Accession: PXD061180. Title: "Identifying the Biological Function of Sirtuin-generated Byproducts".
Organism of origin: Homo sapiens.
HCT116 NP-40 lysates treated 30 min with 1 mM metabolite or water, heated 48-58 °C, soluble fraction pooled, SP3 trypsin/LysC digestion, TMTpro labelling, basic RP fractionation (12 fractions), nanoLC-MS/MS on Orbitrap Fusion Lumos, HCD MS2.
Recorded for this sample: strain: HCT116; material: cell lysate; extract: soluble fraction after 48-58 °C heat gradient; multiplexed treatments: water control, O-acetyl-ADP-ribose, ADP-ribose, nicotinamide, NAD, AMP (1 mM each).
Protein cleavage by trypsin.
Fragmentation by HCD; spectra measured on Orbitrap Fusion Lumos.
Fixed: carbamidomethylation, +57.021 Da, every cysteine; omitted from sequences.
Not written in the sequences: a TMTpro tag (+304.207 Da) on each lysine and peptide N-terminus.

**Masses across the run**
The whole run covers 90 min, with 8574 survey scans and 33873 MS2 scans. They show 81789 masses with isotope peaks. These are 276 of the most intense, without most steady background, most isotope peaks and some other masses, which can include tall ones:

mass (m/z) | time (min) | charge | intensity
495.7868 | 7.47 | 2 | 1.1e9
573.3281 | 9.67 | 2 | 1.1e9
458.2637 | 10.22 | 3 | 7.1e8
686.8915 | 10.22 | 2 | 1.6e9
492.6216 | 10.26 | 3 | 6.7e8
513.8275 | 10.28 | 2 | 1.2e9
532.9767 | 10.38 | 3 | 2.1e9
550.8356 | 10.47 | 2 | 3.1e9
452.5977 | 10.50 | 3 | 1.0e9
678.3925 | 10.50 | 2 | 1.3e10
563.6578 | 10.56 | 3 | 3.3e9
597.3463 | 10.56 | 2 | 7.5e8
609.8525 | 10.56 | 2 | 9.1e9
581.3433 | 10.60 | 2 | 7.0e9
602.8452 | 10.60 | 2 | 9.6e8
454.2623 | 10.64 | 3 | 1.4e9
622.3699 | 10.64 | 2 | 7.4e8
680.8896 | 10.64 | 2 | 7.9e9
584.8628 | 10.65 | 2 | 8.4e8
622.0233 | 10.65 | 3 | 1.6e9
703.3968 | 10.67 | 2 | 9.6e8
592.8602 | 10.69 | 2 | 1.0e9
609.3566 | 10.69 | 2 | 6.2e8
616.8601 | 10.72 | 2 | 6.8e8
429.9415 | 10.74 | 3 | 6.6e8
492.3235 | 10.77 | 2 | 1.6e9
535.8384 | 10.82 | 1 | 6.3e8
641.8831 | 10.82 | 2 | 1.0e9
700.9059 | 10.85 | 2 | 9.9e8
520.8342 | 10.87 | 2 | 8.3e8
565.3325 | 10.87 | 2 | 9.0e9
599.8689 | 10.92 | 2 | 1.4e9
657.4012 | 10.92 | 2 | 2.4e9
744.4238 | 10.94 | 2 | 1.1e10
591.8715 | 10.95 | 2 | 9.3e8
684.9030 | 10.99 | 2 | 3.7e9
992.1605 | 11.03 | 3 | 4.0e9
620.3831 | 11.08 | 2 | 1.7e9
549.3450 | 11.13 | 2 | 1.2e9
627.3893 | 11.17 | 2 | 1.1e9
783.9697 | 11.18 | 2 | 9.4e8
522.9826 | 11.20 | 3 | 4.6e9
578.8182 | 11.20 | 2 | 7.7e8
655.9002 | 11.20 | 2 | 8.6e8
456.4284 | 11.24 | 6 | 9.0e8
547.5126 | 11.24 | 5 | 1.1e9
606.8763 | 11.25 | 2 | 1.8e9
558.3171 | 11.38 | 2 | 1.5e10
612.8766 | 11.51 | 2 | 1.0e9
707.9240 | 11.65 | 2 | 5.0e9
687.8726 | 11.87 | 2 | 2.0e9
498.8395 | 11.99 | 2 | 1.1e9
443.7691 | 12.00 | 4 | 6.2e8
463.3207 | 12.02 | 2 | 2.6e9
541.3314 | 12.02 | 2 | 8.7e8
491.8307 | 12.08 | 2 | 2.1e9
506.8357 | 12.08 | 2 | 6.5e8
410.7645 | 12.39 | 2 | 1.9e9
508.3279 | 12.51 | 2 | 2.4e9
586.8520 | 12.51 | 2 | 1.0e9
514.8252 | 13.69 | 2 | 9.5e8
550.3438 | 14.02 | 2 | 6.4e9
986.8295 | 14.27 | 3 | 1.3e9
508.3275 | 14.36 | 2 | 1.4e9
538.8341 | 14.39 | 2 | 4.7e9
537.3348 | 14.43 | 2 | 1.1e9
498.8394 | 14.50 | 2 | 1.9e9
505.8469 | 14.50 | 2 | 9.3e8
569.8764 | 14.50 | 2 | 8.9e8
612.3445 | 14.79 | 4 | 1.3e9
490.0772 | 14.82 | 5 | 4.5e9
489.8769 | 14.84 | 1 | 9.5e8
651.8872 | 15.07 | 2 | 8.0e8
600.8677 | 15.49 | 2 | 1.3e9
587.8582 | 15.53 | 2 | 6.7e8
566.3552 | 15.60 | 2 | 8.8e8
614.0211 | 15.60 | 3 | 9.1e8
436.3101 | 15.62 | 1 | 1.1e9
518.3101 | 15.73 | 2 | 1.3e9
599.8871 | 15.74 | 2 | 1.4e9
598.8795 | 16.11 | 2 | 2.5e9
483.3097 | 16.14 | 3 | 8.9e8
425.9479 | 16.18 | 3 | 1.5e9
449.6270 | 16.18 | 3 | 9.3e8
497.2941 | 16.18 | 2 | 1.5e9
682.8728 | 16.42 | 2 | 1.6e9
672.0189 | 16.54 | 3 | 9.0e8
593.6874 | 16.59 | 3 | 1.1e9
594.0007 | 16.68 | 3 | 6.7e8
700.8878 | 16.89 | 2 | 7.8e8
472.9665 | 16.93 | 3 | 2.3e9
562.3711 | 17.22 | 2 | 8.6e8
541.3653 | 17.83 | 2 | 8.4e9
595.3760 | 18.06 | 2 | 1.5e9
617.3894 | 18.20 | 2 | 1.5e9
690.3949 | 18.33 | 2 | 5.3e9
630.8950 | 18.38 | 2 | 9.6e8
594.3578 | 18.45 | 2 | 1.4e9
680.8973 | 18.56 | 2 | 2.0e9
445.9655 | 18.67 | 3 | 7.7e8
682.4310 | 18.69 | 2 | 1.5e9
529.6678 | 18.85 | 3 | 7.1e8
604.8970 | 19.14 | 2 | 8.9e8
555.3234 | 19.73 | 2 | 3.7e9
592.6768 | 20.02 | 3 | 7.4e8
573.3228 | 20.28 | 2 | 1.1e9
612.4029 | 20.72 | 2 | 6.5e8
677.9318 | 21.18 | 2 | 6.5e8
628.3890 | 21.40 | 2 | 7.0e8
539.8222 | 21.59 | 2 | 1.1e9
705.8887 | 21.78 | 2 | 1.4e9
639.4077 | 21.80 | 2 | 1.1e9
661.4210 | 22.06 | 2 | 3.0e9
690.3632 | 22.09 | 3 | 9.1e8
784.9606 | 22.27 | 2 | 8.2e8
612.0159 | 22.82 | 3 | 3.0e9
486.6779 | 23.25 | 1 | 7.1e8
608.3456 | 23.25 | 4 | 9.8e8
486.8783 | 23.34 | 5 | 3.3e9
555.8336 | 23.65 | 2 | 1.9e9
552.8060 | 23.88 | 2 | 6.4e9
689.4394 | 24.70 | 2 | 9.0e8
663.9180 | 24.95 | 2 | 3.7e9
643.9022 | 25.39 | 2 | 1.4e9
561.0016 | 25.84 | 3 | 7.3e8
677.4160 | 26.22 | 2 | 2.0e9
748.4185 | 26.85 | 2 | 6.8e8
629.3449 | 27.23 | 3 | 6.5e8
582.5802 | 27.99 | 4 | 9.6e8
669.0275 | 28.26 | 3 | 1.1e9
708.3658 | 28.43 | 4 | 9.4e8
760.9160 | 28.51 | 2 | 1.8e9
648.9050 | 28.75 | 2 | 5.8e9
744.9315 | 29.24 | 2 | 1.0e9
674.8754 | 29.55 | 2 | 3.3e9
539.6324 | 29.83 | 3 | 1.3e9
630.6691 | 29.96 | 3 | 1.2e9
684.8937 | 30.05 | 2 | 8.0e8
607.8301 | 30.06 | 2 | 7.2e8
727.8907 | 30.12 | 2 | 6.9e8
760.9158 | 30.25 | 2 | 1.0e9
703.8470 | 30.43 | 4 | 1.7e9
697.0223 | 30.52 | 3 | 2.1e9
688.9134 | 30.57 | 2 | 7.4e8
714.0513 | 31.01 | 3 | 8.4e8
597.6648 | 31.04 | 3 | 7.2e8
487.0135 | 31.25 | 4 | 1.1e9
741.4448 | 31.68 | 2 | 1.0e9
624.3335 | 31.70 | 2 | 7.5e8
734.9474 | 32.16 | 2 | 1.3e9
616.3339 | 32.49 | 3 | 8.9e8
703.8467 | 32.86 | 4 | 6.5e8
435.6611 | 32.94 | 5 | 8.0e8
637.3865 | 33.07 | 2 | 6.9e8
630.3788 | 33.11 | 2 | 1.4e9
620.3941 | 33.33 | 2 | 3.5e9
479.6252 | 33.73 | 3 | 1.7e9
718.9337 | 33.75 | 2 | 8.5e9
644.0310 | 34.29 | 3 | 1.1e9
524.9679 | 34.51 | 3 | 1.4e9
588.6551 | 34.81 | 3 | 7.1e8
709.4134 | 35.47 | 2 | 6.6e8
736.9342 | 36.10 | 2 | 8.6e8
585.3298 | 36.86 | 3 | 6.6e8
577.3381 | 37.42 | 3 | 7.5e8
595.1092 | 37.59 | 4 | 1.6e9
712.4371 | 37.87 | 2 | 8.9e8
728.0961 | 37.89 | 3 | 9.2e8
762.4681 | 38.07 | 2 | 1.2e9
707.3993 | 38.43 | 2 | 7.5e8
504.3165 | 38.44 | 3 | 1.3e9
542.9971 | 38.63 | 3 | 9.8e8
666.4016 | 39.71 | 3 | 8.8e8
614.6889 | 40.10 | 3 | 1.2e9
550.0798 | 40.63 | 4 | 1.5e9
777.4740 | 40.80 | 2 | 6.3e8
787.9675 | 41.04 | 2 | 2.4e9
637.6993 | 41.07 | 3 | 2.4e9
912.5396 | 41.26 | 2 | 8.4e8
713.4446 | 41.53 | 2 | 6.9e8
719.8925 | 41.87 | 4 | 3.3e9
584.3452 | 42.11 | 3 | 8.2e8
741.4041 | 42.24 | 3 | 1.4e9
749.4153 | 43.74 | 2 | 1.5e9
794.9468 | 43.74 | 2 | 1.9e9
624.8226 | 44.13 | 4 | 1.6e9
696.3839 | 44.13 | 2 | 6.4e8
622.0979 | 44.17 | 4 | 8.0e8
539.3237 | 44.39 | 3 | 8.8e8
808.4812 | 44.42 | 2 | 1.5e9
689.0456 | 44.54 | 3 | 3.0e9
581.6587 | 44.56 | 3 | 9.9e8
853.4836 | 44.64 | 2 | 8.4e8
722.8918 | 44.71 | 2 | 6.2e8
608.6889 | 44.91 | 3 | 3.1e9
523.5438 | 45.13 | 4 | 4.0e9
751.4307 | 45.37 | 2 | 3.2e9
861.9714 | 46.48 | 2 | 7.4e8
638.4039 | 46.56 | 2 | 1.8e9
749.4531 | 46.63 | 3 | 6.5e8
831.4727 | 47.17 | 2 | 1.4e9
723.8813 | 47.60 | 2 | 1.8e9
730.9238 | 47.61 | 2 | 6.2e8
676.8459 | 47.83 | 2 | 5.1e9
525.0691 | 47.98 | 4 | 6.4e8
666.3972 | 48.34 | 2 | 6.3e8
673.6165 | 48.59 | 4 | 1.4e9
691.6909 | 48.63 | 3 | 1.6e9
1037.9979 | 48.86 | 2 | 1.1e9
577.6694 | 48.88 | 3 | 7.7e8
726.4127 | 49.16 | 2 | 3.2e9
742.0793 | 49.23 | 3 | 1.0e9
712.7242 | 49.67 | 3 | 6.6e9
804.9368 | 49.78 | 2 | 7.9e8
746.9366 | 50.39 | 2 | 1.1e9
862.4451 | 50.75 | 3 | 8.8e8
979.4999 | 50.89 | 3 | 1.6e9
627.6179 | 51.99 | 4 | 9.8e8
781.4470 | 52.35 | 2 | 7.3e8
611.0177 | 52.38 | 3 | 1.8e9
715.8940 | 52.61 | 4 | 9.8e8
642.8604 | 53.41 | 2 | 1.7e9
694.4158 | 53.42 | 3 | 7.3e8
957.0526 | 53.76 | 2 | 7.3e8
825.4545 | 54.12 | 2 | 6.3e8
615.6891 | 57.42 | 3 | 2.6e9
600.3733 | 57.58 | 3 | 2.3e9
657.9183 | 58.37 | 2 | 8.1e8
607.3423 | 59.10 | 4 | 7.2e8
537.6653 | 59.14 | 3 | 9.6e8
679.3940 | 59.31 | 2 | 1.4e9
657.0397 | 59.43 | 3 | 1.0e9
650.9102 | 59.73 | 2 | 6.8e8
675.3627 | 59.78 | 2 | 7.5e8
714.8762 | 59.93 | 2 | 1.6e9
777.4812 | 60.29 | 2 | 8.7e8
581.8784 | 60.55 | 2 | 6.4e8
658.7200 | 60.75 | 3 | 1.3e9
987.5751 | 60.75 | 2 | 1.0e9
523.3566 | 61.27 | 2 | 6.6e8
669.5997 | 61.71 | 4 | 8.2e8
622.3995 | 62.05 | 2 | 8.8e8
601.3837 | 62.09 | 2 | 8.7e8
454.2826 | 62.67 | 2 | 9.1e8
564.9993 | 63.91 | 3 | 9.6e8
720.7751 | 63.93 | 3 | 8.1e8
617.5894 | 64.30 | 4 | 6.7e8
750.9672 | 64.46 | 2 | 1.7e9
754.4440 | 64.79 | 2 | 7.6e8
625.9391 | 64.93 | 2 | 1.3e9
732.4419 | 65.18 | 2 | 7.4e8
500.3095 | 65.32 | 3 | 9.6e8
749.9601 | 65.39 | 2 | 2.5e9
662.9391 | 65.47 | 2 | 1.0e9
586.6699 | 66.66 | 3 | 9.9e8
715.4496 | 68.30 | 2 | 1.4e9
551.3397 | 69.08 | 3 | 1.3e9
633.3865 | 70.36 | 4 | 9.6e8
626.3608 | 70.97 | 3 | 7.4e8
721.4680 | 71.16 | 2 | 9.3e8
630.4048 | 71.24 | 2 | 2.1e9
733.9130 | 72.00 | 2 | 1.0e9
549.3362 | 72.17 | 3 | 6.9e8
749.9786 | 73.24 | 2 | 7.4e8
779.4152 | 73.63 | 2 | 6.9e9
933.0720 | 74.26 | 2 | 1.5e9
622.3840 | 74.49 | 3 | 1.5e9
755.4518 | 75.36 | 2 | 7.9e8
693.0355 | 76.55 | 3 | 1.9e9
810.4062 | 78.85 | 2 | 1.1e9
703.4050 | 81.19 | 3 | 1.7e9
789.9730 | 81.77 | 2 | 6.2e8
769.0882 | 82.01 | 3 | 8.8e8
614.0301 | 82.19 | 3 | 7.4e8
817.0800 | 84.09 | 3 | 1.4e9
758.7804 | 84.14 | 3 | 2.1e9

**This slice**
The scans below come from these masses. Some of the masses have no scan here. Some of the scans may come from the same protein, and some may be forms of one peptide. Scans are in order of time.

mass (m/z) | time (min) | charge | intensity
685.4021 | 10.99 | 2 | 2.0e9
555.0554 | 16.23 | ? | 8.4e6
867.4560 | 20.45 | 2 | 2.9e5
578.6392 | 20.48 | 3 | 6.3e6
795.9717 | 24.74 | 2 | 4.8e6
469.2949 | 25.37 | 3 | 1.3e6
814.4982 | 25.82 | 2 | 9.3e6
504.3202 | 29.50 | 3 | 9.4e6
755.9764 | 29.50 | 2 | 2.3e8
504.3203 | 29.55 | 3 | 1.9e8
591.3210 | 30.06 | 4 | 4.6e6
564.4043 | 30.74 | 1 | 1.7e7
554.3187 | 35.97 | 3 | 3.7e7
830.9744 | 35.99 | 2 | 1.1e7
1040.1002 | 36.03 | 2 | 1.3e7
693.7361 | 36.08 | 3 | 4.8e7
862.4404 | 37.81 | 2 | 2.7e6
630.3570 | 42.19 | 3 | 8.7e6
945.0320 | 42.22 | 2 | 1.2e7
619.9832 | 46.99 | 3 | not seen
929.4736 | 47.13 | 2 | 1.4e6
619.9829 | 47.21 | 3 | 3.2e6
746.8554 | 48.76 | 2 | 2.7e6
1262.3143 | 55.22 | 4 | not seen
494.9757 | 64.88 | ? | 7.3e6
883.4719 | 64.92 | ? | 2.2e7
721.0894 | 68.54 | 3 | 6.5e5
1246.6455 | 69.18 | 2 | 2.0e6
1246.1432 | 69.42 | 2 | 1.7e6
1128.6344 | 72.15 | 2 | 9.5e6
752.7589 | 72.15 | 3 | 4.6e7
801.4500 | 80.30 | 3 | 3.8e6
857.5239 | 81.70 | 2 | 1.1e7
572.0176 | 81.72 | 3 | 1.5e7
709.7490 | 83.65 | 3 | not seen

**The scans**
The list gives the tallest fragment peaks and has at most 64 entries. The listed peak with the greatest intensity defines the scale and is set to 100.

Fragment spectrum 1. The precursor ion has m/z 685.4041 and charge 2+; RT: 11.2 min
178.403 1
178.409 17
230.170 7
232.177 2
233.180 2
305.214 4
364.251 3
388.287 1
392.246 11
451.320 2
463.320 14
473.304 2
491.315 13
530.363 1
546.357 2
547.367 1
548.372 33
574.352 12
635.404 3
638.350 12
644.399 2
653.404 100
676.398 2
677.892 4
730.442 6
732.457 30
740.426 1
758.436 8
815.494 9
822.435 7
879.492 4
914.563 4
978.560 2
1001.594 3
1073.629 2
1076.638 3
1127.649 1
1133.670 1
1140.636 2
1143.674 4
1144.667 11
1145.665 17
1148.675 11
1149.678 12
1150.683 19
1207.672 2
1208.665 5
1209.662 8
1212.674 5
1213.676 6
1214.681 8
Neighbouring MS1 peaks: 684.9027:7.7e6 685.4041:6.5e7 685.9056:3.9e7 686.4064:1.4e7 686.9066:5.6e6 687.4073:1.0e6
Peptide matches:
  SVM[Oxidation]SPPK | 15%
  SVSM[Oxidation]PPK | 15%
  VSPM[Oxidation]SPK | 10%
Fragment annotation for the leading candidate:
305.214: intact tag
364.251: a1
392.246: b1
451.320: y1
463.320: a2
473.304: b2-H2O
491.315: b2
530.363: y2-H2O
548.372: y2
574.352: b3-CH4SO
638.350: b3
653.404: precursor-CH4SO^2+
676.398: precursor-H2O^2+
732.457: y4
758.436: b5-CH4SO
815.494: y5-CH4SO
822.435: b5
879.492: y5
914.563: y6-CH4SO
978.560: y6

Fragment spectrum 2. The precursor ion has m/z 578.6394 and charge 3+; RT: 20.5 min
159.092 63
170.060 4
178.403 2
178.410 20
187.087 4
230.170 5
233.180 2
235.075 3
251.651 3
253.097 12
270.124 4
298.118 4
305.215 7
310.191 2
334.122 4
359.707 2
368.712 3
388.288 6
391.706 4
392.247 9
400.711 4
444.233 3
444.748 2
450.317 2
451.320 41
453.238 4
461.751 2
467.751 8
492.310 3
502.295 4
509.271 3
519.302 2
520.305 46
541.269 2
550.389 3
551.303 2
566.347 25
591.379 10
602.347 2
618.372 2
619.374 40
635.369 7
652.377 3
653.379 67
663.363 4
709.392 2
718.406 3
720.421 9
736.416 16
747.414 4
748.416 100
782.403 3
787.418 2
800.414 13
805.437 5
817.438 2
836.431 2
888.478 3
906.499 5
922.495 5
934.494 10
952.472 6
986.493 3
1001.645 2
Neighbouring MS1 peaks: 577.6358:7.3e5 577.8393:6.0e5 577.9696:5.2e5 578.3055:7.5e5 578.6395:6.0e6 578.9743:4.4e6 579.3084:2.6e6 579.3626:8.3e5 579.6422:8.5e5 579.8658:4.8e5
Peptide matches:
  SQVEWM[Oxidation]SDK | 99%
Source protein: Cleavage and polyadenylation specificity factor subunit 2 (CPSF2, Q9P2I0)
Fragment annotation:
159.092: imm(W)
235.075: M[Oxidation]S internal
305.215: intact tag
334.122: WM[Oxidation] internal
368.712: y4-CH4SO^2+
391.706: y4-H2O^2+
392.247: b1
400.711: y4^2+
451.320: y1
492.310: a2
502.295: b2-H2O
520.305: b2
566.347: y2
591.379: a3
602.347: b3-NH3
619.374: b3
635.369: y3-H2O
653.379: y3
720.421: a4
736.416: y4-CH4SO
748.416: b4
782.403: y4-H2O
800.414: y4
906.499: a5
922.495: y5-CH4SO
934.494: b5
986.493: y5

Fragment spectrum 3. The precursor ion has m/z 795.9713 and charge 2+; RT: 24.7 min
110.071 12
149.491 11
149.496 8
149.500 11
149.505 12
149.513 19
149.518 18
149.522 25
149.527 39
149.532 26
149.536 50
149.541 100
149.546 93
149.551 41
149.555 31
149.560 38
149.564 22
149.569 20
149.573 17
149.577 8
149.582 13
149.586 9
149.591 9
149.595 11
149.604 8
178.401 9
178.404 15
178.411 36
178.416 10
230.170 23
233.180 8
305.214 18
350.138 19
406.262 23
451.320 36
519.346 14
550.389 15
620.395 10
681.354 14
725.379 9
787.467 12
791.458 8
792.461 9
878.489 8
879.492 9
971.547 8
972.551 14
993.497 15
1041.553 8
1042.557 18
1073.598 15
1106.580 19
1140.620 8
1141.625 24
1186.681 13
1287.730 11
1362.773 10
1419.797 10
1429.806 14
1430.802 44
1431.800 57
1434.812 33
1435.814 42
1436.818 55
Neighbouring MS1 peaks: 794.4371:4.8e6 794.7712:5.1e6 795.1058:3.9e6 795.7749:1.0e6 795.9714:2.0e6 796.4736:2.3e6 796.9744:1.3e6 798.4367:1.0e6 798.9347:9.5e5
Peptide matches:
  TLTGNSYVK | 85%
Source protein: Protocadherin Fat 1 (FAT1, Q14517)
Fragment annotation:
305.214: intact tag
406.262: b1
451.320: y1
519.346: b2
550.389: y2
620.395: b3
791.458: b5
878.489: b6
879.492: b6 iso1
971.547: y6
1041.553: b7
1140.620: b8

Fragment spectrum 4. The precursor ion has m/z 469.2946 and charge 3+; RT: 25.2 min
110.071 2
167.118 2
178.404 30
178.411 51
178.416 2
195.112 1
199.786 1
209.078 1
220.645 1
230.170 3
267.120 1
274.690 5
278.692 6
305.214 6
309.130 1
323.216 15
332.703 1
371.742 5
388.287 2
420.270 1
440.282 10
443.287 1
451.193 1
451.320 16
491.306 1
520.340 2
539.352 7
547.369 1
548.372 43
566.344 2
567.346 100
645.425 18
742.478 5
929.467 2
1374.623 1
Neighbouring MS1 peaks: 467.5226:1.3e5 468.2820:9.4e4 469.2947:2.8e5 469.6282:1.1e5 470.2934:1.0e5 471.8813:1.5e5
Peptide matches:
  YVPPPPK | 99%
Source protein: Transmembrane protein 185B (TMEM185B, Q9H7F4)
Fragment annotation:
167.118: PP-CO internal
195.112: PP internal
274.690: y2^2+
305.214: intact tag
323.216: y3^2+
371.742: y4^2+
420.270: y5^2+
440.282: a1
451.320: y1
539.352: a2
548.372: y2
567.346: b2
645.425: y3
742.478: y4

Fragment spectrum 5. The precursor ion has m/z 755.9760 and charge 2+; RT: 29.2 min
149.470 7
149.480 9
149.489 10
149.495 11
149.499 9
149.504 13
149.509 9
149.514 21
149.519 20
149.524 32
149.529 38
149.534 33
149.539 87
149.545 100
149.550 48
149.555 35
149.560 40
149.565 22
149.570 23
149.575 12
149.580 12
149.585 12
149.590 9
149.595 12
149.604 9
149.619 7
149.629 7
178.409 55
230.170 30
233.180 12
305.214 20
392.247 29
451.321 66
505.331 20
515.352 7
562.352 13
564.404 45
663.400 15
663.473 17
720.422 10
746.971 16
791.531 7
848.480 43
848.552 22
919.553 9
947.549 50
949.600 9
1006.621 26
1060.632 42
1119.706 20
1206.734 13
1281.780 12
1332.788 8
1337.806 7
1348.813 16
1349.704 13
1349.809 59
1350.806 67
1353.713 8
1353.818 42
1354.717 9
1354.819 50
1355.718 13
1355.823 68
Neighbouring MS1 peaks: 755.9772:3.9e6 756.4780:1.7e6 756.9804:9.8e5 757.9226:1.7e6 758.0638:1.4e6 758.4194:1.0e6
Peptide matches:
  SLGTGQVIK | 99%
Source protein: Peptidyl-prolyl cis-trans isomerase FKBP2 (FKBP2, P26885)
Fragment annotation:
305.214: intact tag
392.247: b1
451.321: y1
505.331: b2
562.352: b3
564.404: y2
663.400: b4
663.473: y3
720.422: b5
746.971: precursor-H2O^2+
791.531: y4
848.480: b6
848.552: y5
919.553: a7
947.549: b7
949.600: y6
1006.621: y7
1060.632: b8
1119.706: y8

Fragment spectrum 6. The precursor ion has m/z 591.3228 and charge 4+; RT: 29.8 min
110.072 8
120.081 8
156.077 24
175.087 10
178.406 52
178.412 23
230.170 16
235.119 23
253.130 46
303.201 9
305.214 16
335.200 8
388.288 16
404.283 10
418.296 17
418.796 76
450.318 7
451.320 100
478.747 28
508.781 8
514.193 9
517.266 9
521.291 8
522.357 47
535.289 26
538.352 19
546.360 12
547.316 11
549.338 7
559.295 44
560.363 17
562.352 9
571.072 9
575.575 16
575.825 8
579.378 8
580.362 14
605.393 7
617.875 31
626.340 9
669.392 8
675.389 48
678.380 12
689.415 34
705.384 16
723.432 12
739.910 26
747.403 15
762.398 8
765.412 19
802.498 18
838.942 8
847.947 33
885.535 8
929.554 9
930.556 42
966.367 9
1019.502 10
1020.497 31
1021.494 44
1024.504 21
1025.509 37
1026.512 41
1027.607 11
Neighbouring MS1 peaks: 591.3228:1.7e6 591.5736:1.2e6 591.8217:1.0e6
Peptide matches: unknown

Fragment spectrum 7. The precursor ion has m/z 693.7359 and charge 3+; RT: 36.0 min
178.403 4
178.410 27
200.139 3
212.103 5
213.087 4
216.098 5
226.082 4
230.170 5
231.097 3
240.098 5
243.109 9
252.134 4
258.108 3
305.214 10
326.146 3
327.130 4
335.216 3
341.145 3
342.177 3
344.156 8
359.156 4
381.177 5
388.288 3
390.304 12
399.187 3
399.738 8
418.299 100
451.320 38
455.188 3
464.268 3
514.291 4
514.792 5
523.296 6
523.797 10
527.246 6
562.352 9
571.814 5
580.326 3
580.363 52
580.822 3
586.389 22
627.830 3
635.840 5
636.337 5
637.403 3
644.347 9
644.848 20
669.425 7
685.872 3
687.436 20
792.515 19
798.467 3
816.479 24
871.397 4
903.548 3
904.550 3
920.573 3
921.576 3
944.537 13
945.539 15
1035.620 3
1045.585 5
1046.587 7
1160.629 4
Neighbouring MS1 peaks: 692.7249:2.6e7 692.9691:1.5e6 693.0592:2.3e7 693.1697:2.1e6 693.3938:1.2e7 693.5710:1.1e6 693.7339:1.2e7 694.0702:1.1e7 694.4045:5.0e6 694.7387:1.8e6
Peptide matches:
  IPATEQTNQVIEK | 99%
Source protein: Endoplasmic reticulum junction formation protein lunapark (LNPK, Q9C0E8)
Fragment annotation:
213.087: TE-H2O internal
216.098: TN internal
231.097: TE internal
240.098: EQ-H2O internal
243.109: NQ internal
258.108: EQ internal
305.214: intact tag
326.146: QTN-H2O internal
341.145: TEQ-H2O internal
342.177: NQV internal
344.156: QTN internal
359.156: TEQ internal
390.304: a1
399.187: PATE internal
418.299: b1
451.320: y1
527.246: PATEQ internal
562.352: y2-H2O
580.363: y2
586.389: b3
669.425: b4-H2O
687.436: b4
792.515: y4
798.467: b5-H2O
816.479: b5
903.548: y5-NH3
904.550: y5-NH3 iso1
920.573: y5
921.576: y5 iso1
944.537: b6
945.539: b6 iso1
1045.585: b7

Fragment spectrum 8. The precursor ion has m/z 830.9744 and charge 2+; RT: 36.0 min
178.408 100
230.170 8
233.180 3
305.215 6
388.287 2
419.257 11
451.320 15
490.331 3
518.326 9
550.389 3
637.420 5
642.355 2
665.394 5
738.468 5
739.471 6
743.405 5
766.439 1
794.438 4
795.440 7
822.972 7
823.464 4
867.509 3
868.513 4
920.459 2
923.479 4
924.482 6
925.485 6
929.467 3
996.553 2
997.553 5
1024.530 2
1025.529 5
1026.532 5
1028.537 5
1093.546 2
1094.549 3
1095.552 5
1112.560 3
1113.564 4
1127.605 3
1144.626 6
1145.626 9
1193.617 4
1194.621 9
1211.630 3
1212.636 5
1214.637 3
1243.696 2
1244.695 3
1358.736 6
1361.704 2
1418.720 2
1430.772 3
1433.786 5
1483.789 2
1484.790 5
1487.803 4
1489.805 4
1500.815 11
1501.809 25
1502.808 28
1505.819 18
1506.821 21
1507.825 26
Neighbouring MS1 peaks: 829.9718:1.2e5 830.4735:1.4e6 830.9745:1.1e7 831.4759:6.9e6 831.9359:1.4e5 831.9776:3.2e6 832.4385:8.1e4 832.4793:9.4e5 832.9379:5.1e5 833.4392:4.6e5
Peptide matches:
  NVFEETSVK | 99%
Source protein: Epidermal growth factor receptor substrate 15 (EPS15, P42566)
Fragment annotation:
305.215: intact tag
419.257: b1
451.320: y1
490.331: a2
518.326: b2
550.389: y2
637.420: y3
665.394: b3
738.468: y4
766.439: a4
794.438: b4
867.509: y5
923.479: b5
996.553: y6
1024.530: b6
1093.546: b7-H2O

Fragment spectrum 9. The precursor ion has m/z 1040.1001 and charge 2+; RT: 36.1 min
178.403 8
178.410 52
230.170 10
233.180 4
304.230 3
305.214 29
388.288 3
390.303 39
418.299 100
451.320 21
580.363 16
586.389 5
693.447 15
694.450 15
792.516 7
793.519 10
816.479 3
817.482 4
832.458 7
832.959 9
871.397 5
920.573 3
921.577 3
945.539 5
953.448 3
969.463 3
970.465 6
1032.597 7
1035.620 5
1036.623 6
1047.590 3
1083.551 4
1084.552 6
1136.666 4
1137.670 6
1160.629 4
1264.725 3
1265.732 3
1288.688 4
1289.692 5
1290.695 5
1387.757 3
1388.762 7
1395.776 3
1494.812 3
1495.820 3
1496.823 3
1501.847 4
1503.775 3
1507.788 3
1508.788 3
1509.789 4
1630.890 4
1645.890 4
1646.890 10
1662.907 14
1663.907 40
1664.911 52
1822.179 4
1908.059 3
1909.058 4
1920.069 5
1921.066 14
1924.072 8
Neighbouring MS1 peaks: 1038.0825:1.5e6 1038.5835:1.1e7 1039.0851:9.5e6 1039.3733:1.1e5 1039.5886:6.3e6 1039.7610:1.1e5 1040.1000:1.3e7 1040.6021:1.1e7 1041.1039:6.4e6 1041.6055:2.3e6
Same neutral mass as scan 7, at another charge and at about the same time. Recurring here: that scan's b1, b3, b5, y1, y2, y4 and y5.
Peptide matches:
  IPATEQTNQVIEK | 99%
Source protein: Endoplasmic reticulum junction formation protein lunapark (LNPK, Q9C0E8)
Fragment annotation:
305.214: intact tag
390.303: a1
418.299: b1
451.320: y1
580.363: y2
586.389: b3
693.447: y3
792.516: y4
816.479: b5
920.573: y5

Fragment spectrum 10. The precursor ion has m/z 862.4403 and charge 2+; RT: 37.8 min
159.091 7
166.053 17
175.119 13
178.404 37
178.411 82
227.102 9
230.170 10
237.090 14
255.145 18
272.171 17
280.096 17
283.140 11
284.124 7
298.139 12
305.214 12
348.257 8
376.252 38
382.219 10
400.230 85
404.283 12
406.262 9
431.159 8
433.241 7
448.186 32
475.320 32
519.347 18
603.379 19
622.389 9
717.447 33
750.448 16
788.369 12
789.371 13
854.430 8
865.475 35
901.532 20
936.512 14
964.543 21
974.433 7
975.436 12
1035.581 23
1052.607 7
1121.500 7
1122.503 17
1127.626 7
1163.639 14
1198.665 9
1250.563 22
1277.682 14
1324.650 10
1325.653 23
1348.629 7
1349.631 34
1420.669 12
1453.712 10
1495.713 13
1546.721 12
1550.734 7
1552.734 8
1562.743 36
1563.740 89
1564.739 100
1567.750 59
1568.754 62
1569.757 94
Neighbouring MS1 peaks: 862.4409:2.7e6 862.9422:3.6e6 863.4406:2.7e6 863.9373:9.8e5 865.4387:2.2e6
Peptide matches:
  AVQFGEWSDQPR | 99%
Source protein: Lysine-specific demethylase 9 (RSBN1, Q5VWQ0)
Fragment annotation:
159.091: imm(W)
175.119: y1
255.145: y2-NH3
272.171: y2
305.214: intact tag
348.257: a1
376.252: b1
382.219: y3-H2O
400.230: y3
475.320: b2
603.379: b3
750.448: b4
788.369: y6
789.371: y6 iso1
936.512: b6
974.433: y8
1121.500: y9
1324.650: b9
1348.629: y11

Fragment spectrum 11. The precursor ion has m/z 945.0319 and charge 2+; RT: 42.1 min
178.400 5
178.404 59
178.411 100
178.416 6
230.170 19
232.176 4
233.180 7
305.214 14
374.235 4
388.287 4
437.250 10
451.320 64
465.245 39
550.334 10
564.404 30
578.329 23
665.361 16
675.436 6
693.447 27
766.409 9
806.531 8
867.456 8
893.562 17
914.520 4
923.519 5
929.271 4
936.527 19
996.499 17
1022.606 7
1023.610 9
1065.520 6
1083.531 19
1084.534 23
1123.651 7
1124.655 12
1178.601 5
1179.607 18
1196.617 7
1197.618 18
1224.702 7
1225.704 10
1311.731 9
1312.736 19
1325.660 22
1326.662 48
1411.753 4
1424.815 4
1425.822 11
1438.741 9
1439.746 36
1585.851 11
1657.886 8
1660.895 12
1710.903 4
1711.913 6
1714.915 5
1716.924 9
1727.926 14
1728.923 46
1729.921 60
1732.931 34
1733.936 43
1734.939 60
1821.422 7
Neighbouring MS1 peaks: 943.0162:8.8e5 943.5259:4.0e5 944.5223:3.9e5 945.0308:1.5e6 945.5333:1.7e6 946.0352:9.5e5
Peptide matches:
  CISTTESIEIK | 99%
Source protein: Cleavage and polyadenylation specificity factor subunit 2 (CPSF2, Q9P2I0)
Fragment annotation:
305.214: intact tag
437.250: a1
451.320: y1
465.245: b1
550.334: a2
564.404: y2
578.329: b2
665.361: b3
675.436: y3-H2O
693.447: y3
766.409: b4
806.531: y4
867.456: b5
893.562: y5
996.499: b6
1022.606: y6
1023.610: y6 iso1
1065.520: b7-H2O
1083.531: b7
1084.534: b7 iso1
1123.651: y7
1178.601: b8-H2O
1196.617: b8
1224.702: y8
1225.704: y8 iso1
1311.731: y9
1325.660: b9
1424.815: y10
1438.741: b10

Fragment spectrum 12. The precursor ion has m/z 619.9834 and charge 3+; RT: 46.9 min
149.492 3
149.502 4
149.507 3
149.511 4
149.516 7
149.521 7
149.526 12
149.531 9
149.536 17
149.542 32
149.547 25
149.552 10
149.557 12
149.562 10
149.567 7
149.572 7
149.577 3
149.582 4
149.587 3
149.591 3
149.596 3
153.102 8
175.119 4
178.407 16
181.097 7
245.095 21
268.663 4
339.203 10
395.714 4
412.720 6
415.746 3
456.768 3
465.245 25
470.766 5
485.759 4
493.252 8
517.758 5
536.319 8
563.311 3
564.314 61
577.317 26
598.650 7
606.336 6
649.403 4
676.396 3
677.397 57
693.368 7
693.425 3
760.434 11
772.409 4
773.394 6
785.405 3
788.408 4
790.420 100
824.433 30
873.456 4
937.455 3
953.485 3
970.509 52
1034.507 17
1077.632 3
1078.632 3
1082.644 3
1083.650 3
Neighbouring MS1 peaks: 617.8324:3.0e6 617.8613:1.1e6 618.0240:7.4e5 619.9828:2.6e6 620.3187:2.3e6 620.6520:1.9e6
Peptide matches:
  CVLM[Oxidation]PM[Oxidation]PSLGFNR | 99%
Source protein: Protein YIPF4 (YIPF4, Q9BSR8)
Fragment annotation:
175.119: y1
245.095: M[Oxidation]P internal
395.714: y7^2+
465.245: b1
485.759: y9-CH4SO^2+
493.252: y4
517.758: y9^2+
536.319: a2
564.314: b2
598.650: precursor-CH4SO^3+
606.336: y5
649.403: a3
677.397: b3
693.368: y6
760.434: b4-CH4SO
772.409: y7-H2O
773.394: y7-NH3
790.420: y7
824.433: b4
873.456: y8-CH4SO
937.455: y8
970.509: y9-CH4SO
1034.507: y9

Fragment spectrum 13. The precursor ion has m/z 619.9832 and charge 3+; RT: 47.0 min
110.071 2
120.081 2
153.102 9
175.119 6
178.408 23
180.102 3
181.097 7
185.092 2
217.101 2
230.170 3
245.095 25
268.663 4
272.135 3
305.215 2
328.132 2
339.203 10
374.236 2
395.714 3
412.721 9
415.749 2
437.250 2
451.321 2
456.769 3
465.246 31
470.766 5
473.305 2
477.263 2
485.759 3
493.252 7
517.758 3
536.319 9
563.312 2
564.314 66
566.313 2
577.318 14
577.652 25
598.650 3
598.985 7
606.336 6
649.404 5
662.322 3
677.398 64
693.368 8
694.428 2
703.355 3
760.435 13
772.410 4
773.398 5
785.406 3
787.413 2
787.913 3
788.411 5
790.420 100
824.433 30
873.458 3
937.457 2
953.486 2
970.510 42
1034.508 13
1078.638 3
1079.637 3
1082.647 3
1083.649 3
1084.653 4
Same precursor as scan 12 and at about the same time. Shared peaks include scan 12's y4, y5, y6, y7, y7^2+, y8, y9 and y9^2+.
Peptide matches:
  CVLM[Oxidation]PM[Oxidation]PSLGFNR | 99%
Source protein: Protein YIPF4 (YIPF4, Q9BSR8)
Fragment annotation:
120.081: imm(F)
175.119: y1
185.092: PS internal
217.101: M[Oxidation]P-CO internal
245.095: M[Oxidation]P internal
272.135: y2-NH3
305.215: intact tag
395.714: y7^2+
437.250: a1
465.246: b1
485.759: y9-CH4SO^2+
493.252: y4
517.758: y9^2+
536.319: a2
564.314: b2
598.650: precursor-CH4SO^3+
606.336: y5
649.404: a3
677.398: b3
693.368: y6
760.435: b4-CH4SO
772.410: y7-H2O
773.398: y7-NH3
790.420: y7
824.433: b4
873.458: y8-CH4SO
937.457: y8
970.510: y9-CH4SO
1034.508: y9

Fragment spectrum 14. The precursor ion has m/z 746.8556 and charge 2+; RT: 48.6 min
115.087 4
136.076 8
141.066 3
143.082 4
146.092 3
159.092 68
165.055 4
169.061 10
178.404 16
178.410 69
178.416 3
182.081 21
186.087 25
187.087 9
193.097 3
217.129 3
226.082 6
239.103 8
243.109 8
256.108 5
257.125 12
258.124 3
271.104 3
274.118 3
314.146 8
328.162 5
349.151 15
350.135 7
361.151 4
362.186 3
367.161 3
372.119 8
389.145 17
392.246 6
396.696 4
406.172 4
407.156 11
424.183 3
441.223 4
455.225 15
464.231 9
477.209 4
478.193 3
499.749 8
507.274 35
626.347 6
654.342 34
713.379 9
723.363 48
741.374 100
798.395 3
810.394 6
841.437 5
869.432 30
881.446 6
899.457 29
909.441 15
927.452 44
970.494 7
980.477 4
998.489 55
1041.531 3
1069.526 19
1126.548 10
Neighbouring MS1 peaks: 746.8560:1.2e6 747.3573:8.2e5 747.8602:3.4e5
Peptide matches:
  SDFSWAAGQGY | 99%
Source protein: Integrin alpha-5 (ITGA5, P08648)
Fragment annotation:
115.087: AA-CO internal
136.076: imm(Y)
143.082: AA internal
159.092: imm(W)
182.081: y1
186.087: GQ internal
239.103: y2
243.109: GQG internal
256.108: SW-H2O internal
257.125: AGQ internal
258.124: WA internal
274.118: SW internal
314.146: AGQG internal
328.162: AAGQ internal
349.151: y3-H2O
350.135: y3-NH3
367.161: y3
392.246: b1
406.172: y4-H2O
407.156: y4-NH3
424.183: y4
478.193: y5-NH3
507.274: b2
626.347: a3
654.342: b3
713.379: a4
723.363: b4-H2O
741.374: b4
899.457: a5
909.441: b5-H2O
927.452: b5
970.494: a6
980.477: b6-H2O
998.489: b6
1041.531: a7
1069.526: b7
1126.548: b8

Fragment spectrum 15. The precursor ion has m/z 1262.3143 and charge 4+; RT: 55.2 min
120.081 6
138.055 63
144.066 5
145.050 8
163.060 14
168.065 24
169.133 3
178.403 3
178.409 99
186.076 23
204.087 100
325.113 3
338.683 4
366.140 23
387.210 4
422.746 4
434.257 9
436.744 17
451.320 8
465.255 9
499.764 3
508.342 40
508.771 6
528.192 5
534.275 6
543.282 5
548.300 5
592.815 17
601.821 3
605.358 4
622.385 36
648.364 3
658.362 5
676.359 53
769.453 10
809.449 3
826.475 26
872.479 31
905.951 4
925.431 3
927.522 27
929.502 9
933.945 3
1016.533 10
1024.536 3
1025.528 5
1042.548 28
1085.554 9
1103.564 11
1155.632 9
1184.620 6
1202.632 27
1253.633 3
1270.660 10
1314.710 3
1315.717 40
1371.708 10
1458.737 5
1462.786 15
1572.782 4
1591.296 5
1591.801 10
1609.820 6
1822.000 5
Peptide matches: unknown

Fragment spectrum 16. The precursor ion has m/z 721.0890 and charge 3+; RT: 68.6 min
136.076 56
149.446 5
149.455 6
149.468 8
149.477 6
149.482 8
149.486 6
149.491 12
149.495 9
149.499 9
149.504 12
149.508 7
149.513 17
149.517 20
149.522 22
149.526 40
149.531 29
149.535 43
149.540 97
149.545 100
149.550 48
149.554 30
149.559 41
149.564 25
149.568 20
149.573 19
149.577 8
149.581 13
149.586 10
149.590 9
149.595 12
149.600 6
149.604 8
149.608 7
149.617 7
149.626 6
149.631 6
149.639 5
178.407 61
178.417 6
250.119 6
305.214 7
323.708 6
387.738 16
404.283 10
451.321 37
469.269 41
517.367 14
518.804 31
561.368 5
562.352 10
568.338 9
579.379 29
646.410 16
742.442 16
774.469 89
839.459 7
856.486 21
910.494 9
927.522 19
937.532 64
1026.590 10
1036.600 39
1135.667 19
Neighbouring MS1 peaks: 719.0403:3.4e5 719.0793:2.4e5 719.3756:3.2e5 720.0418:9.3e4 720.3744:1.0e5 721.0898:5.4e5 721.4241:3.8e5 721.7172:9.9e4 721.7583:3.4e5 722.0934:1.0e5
Peptide matches:
  VLEQYVVVANYQK | 99%
Source protein: SH3 and PX domain-containing protein 2B (SH3PXD2B, A1X283)
Fragment annotation:
136.076: imm(Y)
305.214: intact tag
404.283: b1
451.321: y1
517.367: b2
561.368: y2-H2O
562.352: y2-NH3
579.379: y2
646.410: b3
742.442: y3
774.469: b4
839.459: y4-NH3
856.486: y4
910.494: y5-NH3
927.522: y5
937.532: b5
1026.590: y6
1036.600: b6
1135.667: b7

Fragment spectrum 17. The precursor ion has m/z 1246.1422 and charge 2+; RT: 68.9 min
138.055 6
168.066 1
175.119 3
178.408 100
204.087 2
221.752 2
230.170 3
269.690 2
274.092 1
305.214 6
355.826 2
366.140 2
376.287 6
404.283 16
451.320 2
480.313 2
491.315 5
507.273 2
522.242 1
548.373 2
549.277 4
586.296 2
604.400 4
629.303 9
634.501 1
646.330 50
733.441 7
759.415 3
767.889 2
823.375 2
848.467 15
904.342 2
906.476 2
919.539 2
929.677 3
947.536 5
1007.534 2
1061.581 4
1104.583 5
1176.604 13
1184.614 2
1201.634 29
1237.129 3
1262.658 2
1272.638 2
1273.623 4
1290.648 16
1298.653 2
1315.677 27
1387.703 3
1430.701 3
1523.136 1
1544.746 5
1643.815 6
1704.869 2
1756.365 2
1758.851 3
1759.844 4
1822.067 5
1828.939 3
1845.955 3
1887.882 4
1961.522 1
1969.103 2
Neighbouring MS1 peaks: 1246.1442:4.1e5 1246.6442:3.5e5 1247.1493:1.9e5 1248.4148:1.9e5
Peptide matches:
  VSLEDVNDNPPTFIPPNYR | 99%
Source protein: Protocadherin Fat 1 (FAT1, Q14517)
Fragment annotation:
175.119: y1
305.214: intact tag
376.287: a1
404.283: b1
491.315: b2
549.277: y4
604.400: b3
629.303: y5-NH3
646.330: y5
733.441: b4
759.415: y6
848.467: b5
906.476: y7
919.539: a6
947.536: b6
1007.534: y8
1061.581: b7
1104.583: y9
1176.604: b8
1184.614: y10-NH3
1201.634: y10
1237.129: precursor-H2O^2+
1262.658: a9
1272.638: b9-H2O
1273.623: b9-NH3
1290.648: b9
1298.653: y11-NH3
1315.677: y11
1387.703: b10
1430.701: y12
1544.746: y13
1643.815: y14
1758.851: y15
1759.844: y15 iso1
1828.939: b14-NH3
1845.955: b14
1887.882: y16

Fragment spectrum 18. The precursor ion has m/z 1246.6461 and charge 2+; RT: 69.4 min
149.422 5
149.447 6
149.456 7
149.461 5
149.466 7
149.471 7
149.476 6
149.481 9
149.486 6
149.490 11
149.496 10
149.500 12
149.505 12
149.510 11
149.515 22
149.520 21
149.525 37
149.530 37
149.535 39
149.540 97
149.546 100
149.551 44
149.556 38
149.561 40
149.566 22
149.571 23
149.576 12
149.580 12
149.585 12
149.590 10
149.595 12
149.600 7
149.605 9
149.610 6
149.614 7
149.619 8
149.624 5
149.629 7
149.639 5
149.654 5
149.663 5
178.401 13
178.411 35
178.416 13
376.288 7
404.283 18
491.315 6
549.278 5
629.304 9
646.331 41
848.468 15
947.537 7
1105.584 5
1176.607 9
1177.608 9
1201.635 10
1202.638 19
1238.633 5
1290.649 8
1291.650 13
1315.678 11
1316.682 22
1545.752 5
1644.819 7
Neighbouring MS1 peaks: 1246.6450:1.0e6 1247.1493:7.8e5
Peptide matches:
  VSLEDVNDNPPTFIPPNYR via the M+1 peak | 90%
Source protein: Protocadherin Fat 1 (FAT1, Q14517)
Fragment annotation:
376.288: a1
404.283: b1
491.315: b2
549.278: y4
629.304: y5-NH3
646.331: y5
848.468: b5
947.537: b6
1176.607: b8
1177.608: b8 iso1
1201.635: y10
1202.638: y10 iso1
1290.649: b9
1291.650: b9 iso1
1315.678: y11
1316.682: y11 iso1

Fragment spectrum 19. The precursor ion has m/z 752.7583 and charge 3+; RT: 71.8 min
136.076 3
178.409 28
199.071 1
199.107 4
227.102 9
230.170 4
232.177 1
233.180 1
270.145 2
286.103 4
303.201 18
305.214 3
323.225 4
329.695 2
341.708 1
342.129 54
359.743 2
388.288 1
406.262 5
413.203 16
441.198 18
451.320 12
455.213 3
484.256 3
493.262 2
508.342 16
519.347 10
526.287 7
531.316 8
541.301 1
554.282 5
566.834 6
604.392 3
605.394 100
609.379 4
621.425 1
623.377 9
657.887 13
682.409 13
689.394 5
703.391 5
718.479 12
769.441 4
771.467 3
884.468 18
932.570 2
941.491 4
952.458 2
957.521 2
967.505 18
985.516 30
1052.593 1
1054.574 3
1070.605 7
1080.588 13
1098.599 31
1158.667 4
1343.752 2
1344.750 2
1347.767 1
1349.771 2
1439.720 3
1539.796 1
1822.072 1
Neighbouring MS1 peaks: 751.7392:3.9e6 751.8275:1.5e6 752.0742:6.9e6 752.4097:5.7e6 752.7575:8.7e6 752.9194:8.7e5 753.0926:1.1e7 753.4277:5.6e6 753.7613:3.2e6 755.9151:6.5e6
Peptide matches:
  TLYSDTIPEDVLPGK | 99%
Source protein: Protocadherin Fat 1 (FAT1, Q14517)
Fragment annotation:
136.076: imm(Y)
199.107: PE-CO internal
227.102: PE internal
303.201: y3^2+
305.214: intact tag
342.129: PED internal
359.743: y4^2+
406.262: b1
441.198: PEDV internal
451.320: y1
455.213: IPED internal
508.342: y2
519.347: b2
531.316: y7^2+
554.282: PEDVL internal
605.394: y3
682.409: b3
718.479: y4
769.441: b4
884.468: b5
932.570: y6
957.521: a6
967.505: b6-H2O
985.516: b6
1070.605: a7
1080.588: b7-H2O
1098.599: b7
1158.667: y8
1439.720: b10

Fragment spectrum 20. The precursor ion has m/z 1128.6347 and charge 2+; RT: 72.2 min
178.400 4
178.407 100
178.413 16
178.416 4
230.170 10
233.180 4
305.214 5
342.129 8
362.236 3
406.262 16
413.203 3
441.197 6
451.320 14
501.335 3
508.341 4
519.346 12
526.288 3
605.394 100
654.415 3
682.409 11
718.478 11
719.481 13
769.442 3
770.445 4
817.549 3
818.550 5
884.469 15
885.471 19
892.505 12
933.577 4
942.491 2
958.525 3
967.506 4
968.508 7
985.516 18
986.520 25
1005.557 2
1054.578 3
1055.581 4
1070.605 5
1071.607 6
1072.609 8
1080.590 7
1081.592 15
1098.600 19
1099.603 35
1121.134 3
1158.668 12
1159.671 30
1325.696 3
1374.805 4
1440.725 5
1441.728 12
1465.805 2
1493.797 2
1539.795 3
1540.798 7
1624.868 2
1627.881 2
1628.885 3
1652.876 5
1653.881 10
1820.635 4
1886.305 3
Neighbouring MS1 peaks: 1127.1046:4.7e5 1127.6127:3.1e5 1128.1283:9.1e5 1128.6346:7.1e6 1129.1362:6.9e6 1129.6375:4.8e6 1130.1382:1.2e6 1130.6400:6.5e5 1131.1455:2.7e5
Same neutral mass as scan 19, at another charge and at about the same time. The peaks in common include that scan's b5, b6, b7, y1, y2, y3, y4 and y8.
Peptide matches:
  TLYSDTIPEDVLPGK | 99%
Source protein: Protocadherin Fat 1 (FAT1, Q14517)
Fragment annotation:
305.214: intact tag
342.129: PED internal
406.262: b1
441.197: PEDV internal
451.320: y1
501.335: b2-H2O
508.341: y2
519.346: b2
605.394: y3
654.415: a3
682.409: b3
718.478: y4
769.442: b4
817.549: y5
884.469: b5
967.506: b6-H2O
985.516: b6
1070.605: a7
1071.607: a7 iso1
1072.609: a7 iso2
1080.590: b7-H2O
1098.600: b7
1158.668: y8

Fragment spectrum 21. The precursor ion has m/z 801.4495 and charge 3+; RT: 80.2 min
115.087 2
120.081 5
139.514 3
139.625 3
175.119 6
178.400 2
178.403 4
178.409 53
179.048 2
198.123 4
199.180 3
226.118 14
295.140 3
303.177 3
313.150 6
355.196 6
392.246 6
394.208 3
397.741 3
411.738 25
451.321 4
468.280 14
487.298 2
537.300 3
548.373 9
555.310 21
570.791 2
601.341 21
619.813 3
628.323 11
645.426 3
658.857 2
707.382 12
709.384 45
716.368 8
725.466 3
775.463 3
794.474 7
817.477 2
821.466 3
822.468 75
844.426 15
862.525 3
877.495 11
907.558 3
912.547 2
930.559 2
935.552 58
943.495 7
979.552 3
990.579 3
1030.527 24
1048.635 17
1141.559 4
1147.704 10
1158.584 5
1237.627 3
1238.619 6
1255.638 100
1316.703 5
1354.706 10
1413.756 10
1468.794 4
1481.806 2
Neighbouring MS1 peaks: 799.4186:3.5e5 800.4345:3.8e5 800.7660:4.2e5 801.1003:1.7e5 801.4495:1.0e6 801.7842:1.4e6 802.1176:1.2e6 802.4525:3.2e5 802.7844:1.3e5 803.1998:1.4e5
Peptide matches:
  SYPGLLIVPQSVQDNALQR | 99%
Source protein: Myotubularin-related protein 5 (SBF1, O95248)
Fragment annotation:
175.119: y1
198.123: PQ-CO internal
226.118: PQ internal
295.140: PQS-H2O internal
303.177: y2
313.150: PQS internal
392.246: b1
487.298: y4
537.300: b2-H2O
555.310: b2
570.791: y10-H2O^2+
601.341: y5
619.813: y11-NH3^2+
628.323: y11^2+
709.384: b4
716.368: y6
794.474: a5
822.468: b5
844.426: y7
907.558: a6
935.552: b6
943.495: y8
1030.527: y9
1048.635: b7
1141.559: y10-NH3
1147.704: b8
1158.584: y10
1237.627: y11-H2O
1238.619: y11-NH3
1255.638: y11
1354.706: y12

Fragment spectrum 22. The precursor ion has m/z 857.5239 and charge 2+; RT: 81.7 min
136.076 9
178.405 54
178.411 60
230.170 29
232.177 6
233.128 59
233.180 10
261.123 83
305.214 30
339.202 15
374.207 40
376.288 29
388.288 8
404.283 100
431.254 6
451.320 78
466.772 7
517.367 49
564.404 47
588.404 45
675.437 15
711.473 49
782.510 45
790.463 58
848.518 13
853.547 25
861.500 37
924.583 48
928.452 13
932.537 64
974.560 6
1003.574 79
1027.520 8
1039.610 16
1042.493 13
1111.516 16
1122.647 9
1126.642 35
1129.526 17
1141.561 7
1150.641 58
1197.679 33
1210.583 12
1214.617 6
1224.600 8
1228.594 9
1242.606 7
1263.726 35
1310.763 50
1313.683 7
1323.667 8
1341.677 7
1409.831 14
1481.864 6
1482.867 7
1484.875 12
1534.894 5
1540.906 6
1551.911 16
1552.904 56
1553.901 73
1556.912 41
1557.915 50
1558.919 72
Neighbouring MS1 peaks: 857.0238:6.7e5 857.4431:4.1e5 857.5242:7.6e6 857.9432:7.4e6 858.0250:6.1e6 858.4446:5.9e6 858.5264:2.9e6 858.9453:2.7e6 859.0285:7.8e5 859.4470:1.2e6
Peptide matches:
  VLASDAAAFLK | 99%
Source protein: Epidermal growth factor receptor substrate 15 (EPS15, P42566)
Fragment annotation:
305.214: intact tag
376.288: a1
404.283: b1
451.320: y1
517.367: b2
564.404: y2
588.404: b3
675.437: b4
711.473: y3
782.510: y4
790.463: b5
848.518: precursor-H2O^2+
853.547: y5
861.500: b6
924.583: y6
932.537: b7
1003.574: b8
1039.610: y7
1122.647: a9
1126.642: y8
1150.641: b9
1197.679: y9
1263.726: b10
1310.763: y10

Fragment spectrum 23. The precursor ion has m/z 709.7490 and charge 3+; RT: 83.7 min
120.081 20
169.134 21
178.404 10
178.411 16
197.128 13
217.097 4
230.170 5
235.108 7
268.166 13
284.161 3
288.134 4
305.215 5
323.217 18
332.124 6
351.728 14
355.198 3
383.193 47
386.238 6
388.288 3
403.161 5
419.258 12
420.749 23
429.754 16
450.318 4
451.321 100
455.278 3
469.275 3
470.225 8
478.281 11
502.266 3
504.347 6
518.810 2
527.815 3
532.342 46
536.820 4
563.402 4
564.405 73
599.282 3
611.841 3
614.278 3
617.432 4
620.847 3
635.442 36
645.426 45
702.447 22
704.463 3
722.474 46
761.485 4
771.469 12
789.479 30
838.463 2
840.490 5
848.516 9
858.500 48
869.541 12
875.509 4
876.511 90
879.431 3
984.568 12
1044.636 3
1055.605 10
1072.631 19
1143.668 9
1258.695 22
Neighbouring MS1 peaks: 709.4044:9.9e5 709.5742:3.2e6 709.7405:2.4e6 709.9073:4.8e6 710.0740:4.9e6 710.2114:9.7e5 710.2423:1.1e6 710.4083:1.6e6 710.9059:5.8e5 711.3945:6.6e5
Peptide matches:
  NIIGSSPVADFSAIK | 99%
Source protein: Epidermal growth factor receptor substrate 15 (EPS15, P42566)
Fragment annotation:
120.081: imm(F)
169.134: PV-CO internal
197.128: PV internal
217.097: FS-H2O internal
235.108: FS internal
268.166: PVA internal
284.161: SPV internal
305.215: intact tag
355.198: SPVA internal
383.193: PVAD internal
419.258: b1
451.321: y1
504.347: a2
532.342: b2
564.405: y2
617.432: a3
635.442: y3
645.426: b3
702.447: b4
704.463: y4-H2O
722.474: y4
761.485: a5
771.469: b5-H2O
789.479: b5
848.516: a6
858.500: b6-H2O
869.541: y5
876.511: b6
984.568: y6
1044.636: a8
1055.605: y7
1072.631: b8
1143.668: b9
1258.695: b10

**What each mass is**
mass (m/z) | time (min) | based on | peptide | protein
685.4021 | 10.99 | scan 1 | SVM[Oxidation]SPPK (only a guess) | -
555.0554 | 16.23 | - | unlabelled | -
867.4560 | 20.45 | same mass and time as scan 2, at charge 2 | SQVEWM[Oxidation]SDK | CPSF2
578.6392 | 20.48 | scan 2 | SQVEWM[Oxidation]SDK | CPSF2
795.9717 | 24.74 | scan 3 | TLTGNSYVK | FAT1
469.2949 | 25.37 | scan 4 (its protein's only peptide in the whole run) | YVPPPPK | TMEM185B (rests on one peptide)
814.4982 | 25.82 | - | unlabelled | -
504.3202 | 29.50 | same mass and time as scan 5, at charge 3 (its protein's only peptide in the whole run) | SLGTGQVIK | FKBP2 (rests on one peptide)
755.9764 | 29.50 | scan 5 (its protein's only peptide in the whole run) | SLGTGQVIK | FKBP2 (rests on one peptide)
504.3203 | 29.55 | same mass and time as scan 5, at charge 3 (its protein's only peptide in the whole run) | SLGTGQVIK | FKBP2 (rests on one peptide)
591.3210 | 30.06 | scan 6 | unlabelled | -
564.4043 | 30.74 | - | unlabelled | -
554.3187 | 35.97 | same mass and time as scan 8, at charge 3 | NVFEETSVK | EPS15
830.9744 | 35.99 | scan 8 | NVFEETSVK | EPS15
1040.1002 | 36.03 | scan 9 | IPATEQTNQVIEK | LNPK
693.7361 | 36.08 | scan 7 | IPATEQTNQVIEK | LNPK
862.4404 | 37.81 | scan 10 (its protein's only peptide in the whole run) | AVQFGEWSDQPR | RSBN1 (rests on one peptide)
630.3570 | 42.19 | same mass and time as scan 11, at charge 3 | CISTTESIEIK | CPSF2
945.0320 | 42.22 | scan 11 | CISTTESIEIK | CPSF2
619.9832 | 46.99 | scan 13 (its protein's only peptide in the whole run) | CVLM[Oxidation]PM[Oxidation]PSLGFNR | YIPF4 (rests on one peptide)
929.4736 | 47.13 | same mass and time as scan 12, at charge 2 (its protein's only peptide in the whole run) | CVLM[Oxidation]PM[Oxidation]PSLGFNR | YIPF4 (rests on one peptide)
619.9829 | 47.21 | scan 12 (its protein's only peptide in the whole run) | CVLM[Oxidation]PM[Oxidation]PSLGFNR | YIPF4 (rests on one peptide)
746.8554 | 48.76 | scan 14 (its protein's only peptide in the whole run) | SDFSWAAGQGY | ITGA5 (rests on one peptide)
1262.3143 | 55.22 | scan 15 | unlabelled | -
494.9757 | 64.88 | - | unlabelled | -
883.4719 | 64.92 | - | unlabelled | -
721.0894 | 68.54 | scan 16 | VLEQYVVVANYQK | SH3PXD2B
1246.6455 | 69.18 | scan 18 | VSLEDVNDNPPTFIPPNYR via the M+1 peak | FAT1
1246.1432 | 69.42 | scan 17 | VSLEDVNDNPPTFIPPNYR | FAT1
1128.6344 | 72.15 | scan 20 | TLYSDTIPEDVLPGK | FAT1
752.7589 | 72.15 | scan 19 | TLYSDTIPEDVLPGK | FAT1
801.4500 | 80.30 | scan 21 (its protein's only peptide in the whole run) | SYPGLLIVPQSVQDNALQR | SBF1 (rests on one peptide)
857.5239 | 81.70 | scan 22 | VLASDAAAFLK | EPS15
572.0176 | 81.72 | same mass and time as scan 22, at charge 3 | VLASDAAAFLK | EPS15
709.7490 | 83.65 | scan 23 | NIIGSSPVADFSAIK | EPS15

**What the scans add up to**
- Scans 2 and 11: 2 peptides of Cleavage and polyadenylation specificity factor subunit 2 (CPSF2, Q9P2I0). These scans cover residues 282-290 and 522-532 of its 782 residues.
- Scans 3, 17, 18, 19 and 20: 3 peptides of Protocadherin Fat 1 (FAT1, Q14517). These scans cover residues 915-933, 3026-3040 and 3833-3841 of its 4588 residues.
- Scans 8, 22 and 23: 3 peptides of Epidermal growth factor receptor substrate 15 (EPS15, P42566). These scans cover residues 34-44, 319-333 and 755-763 of its 896 residues.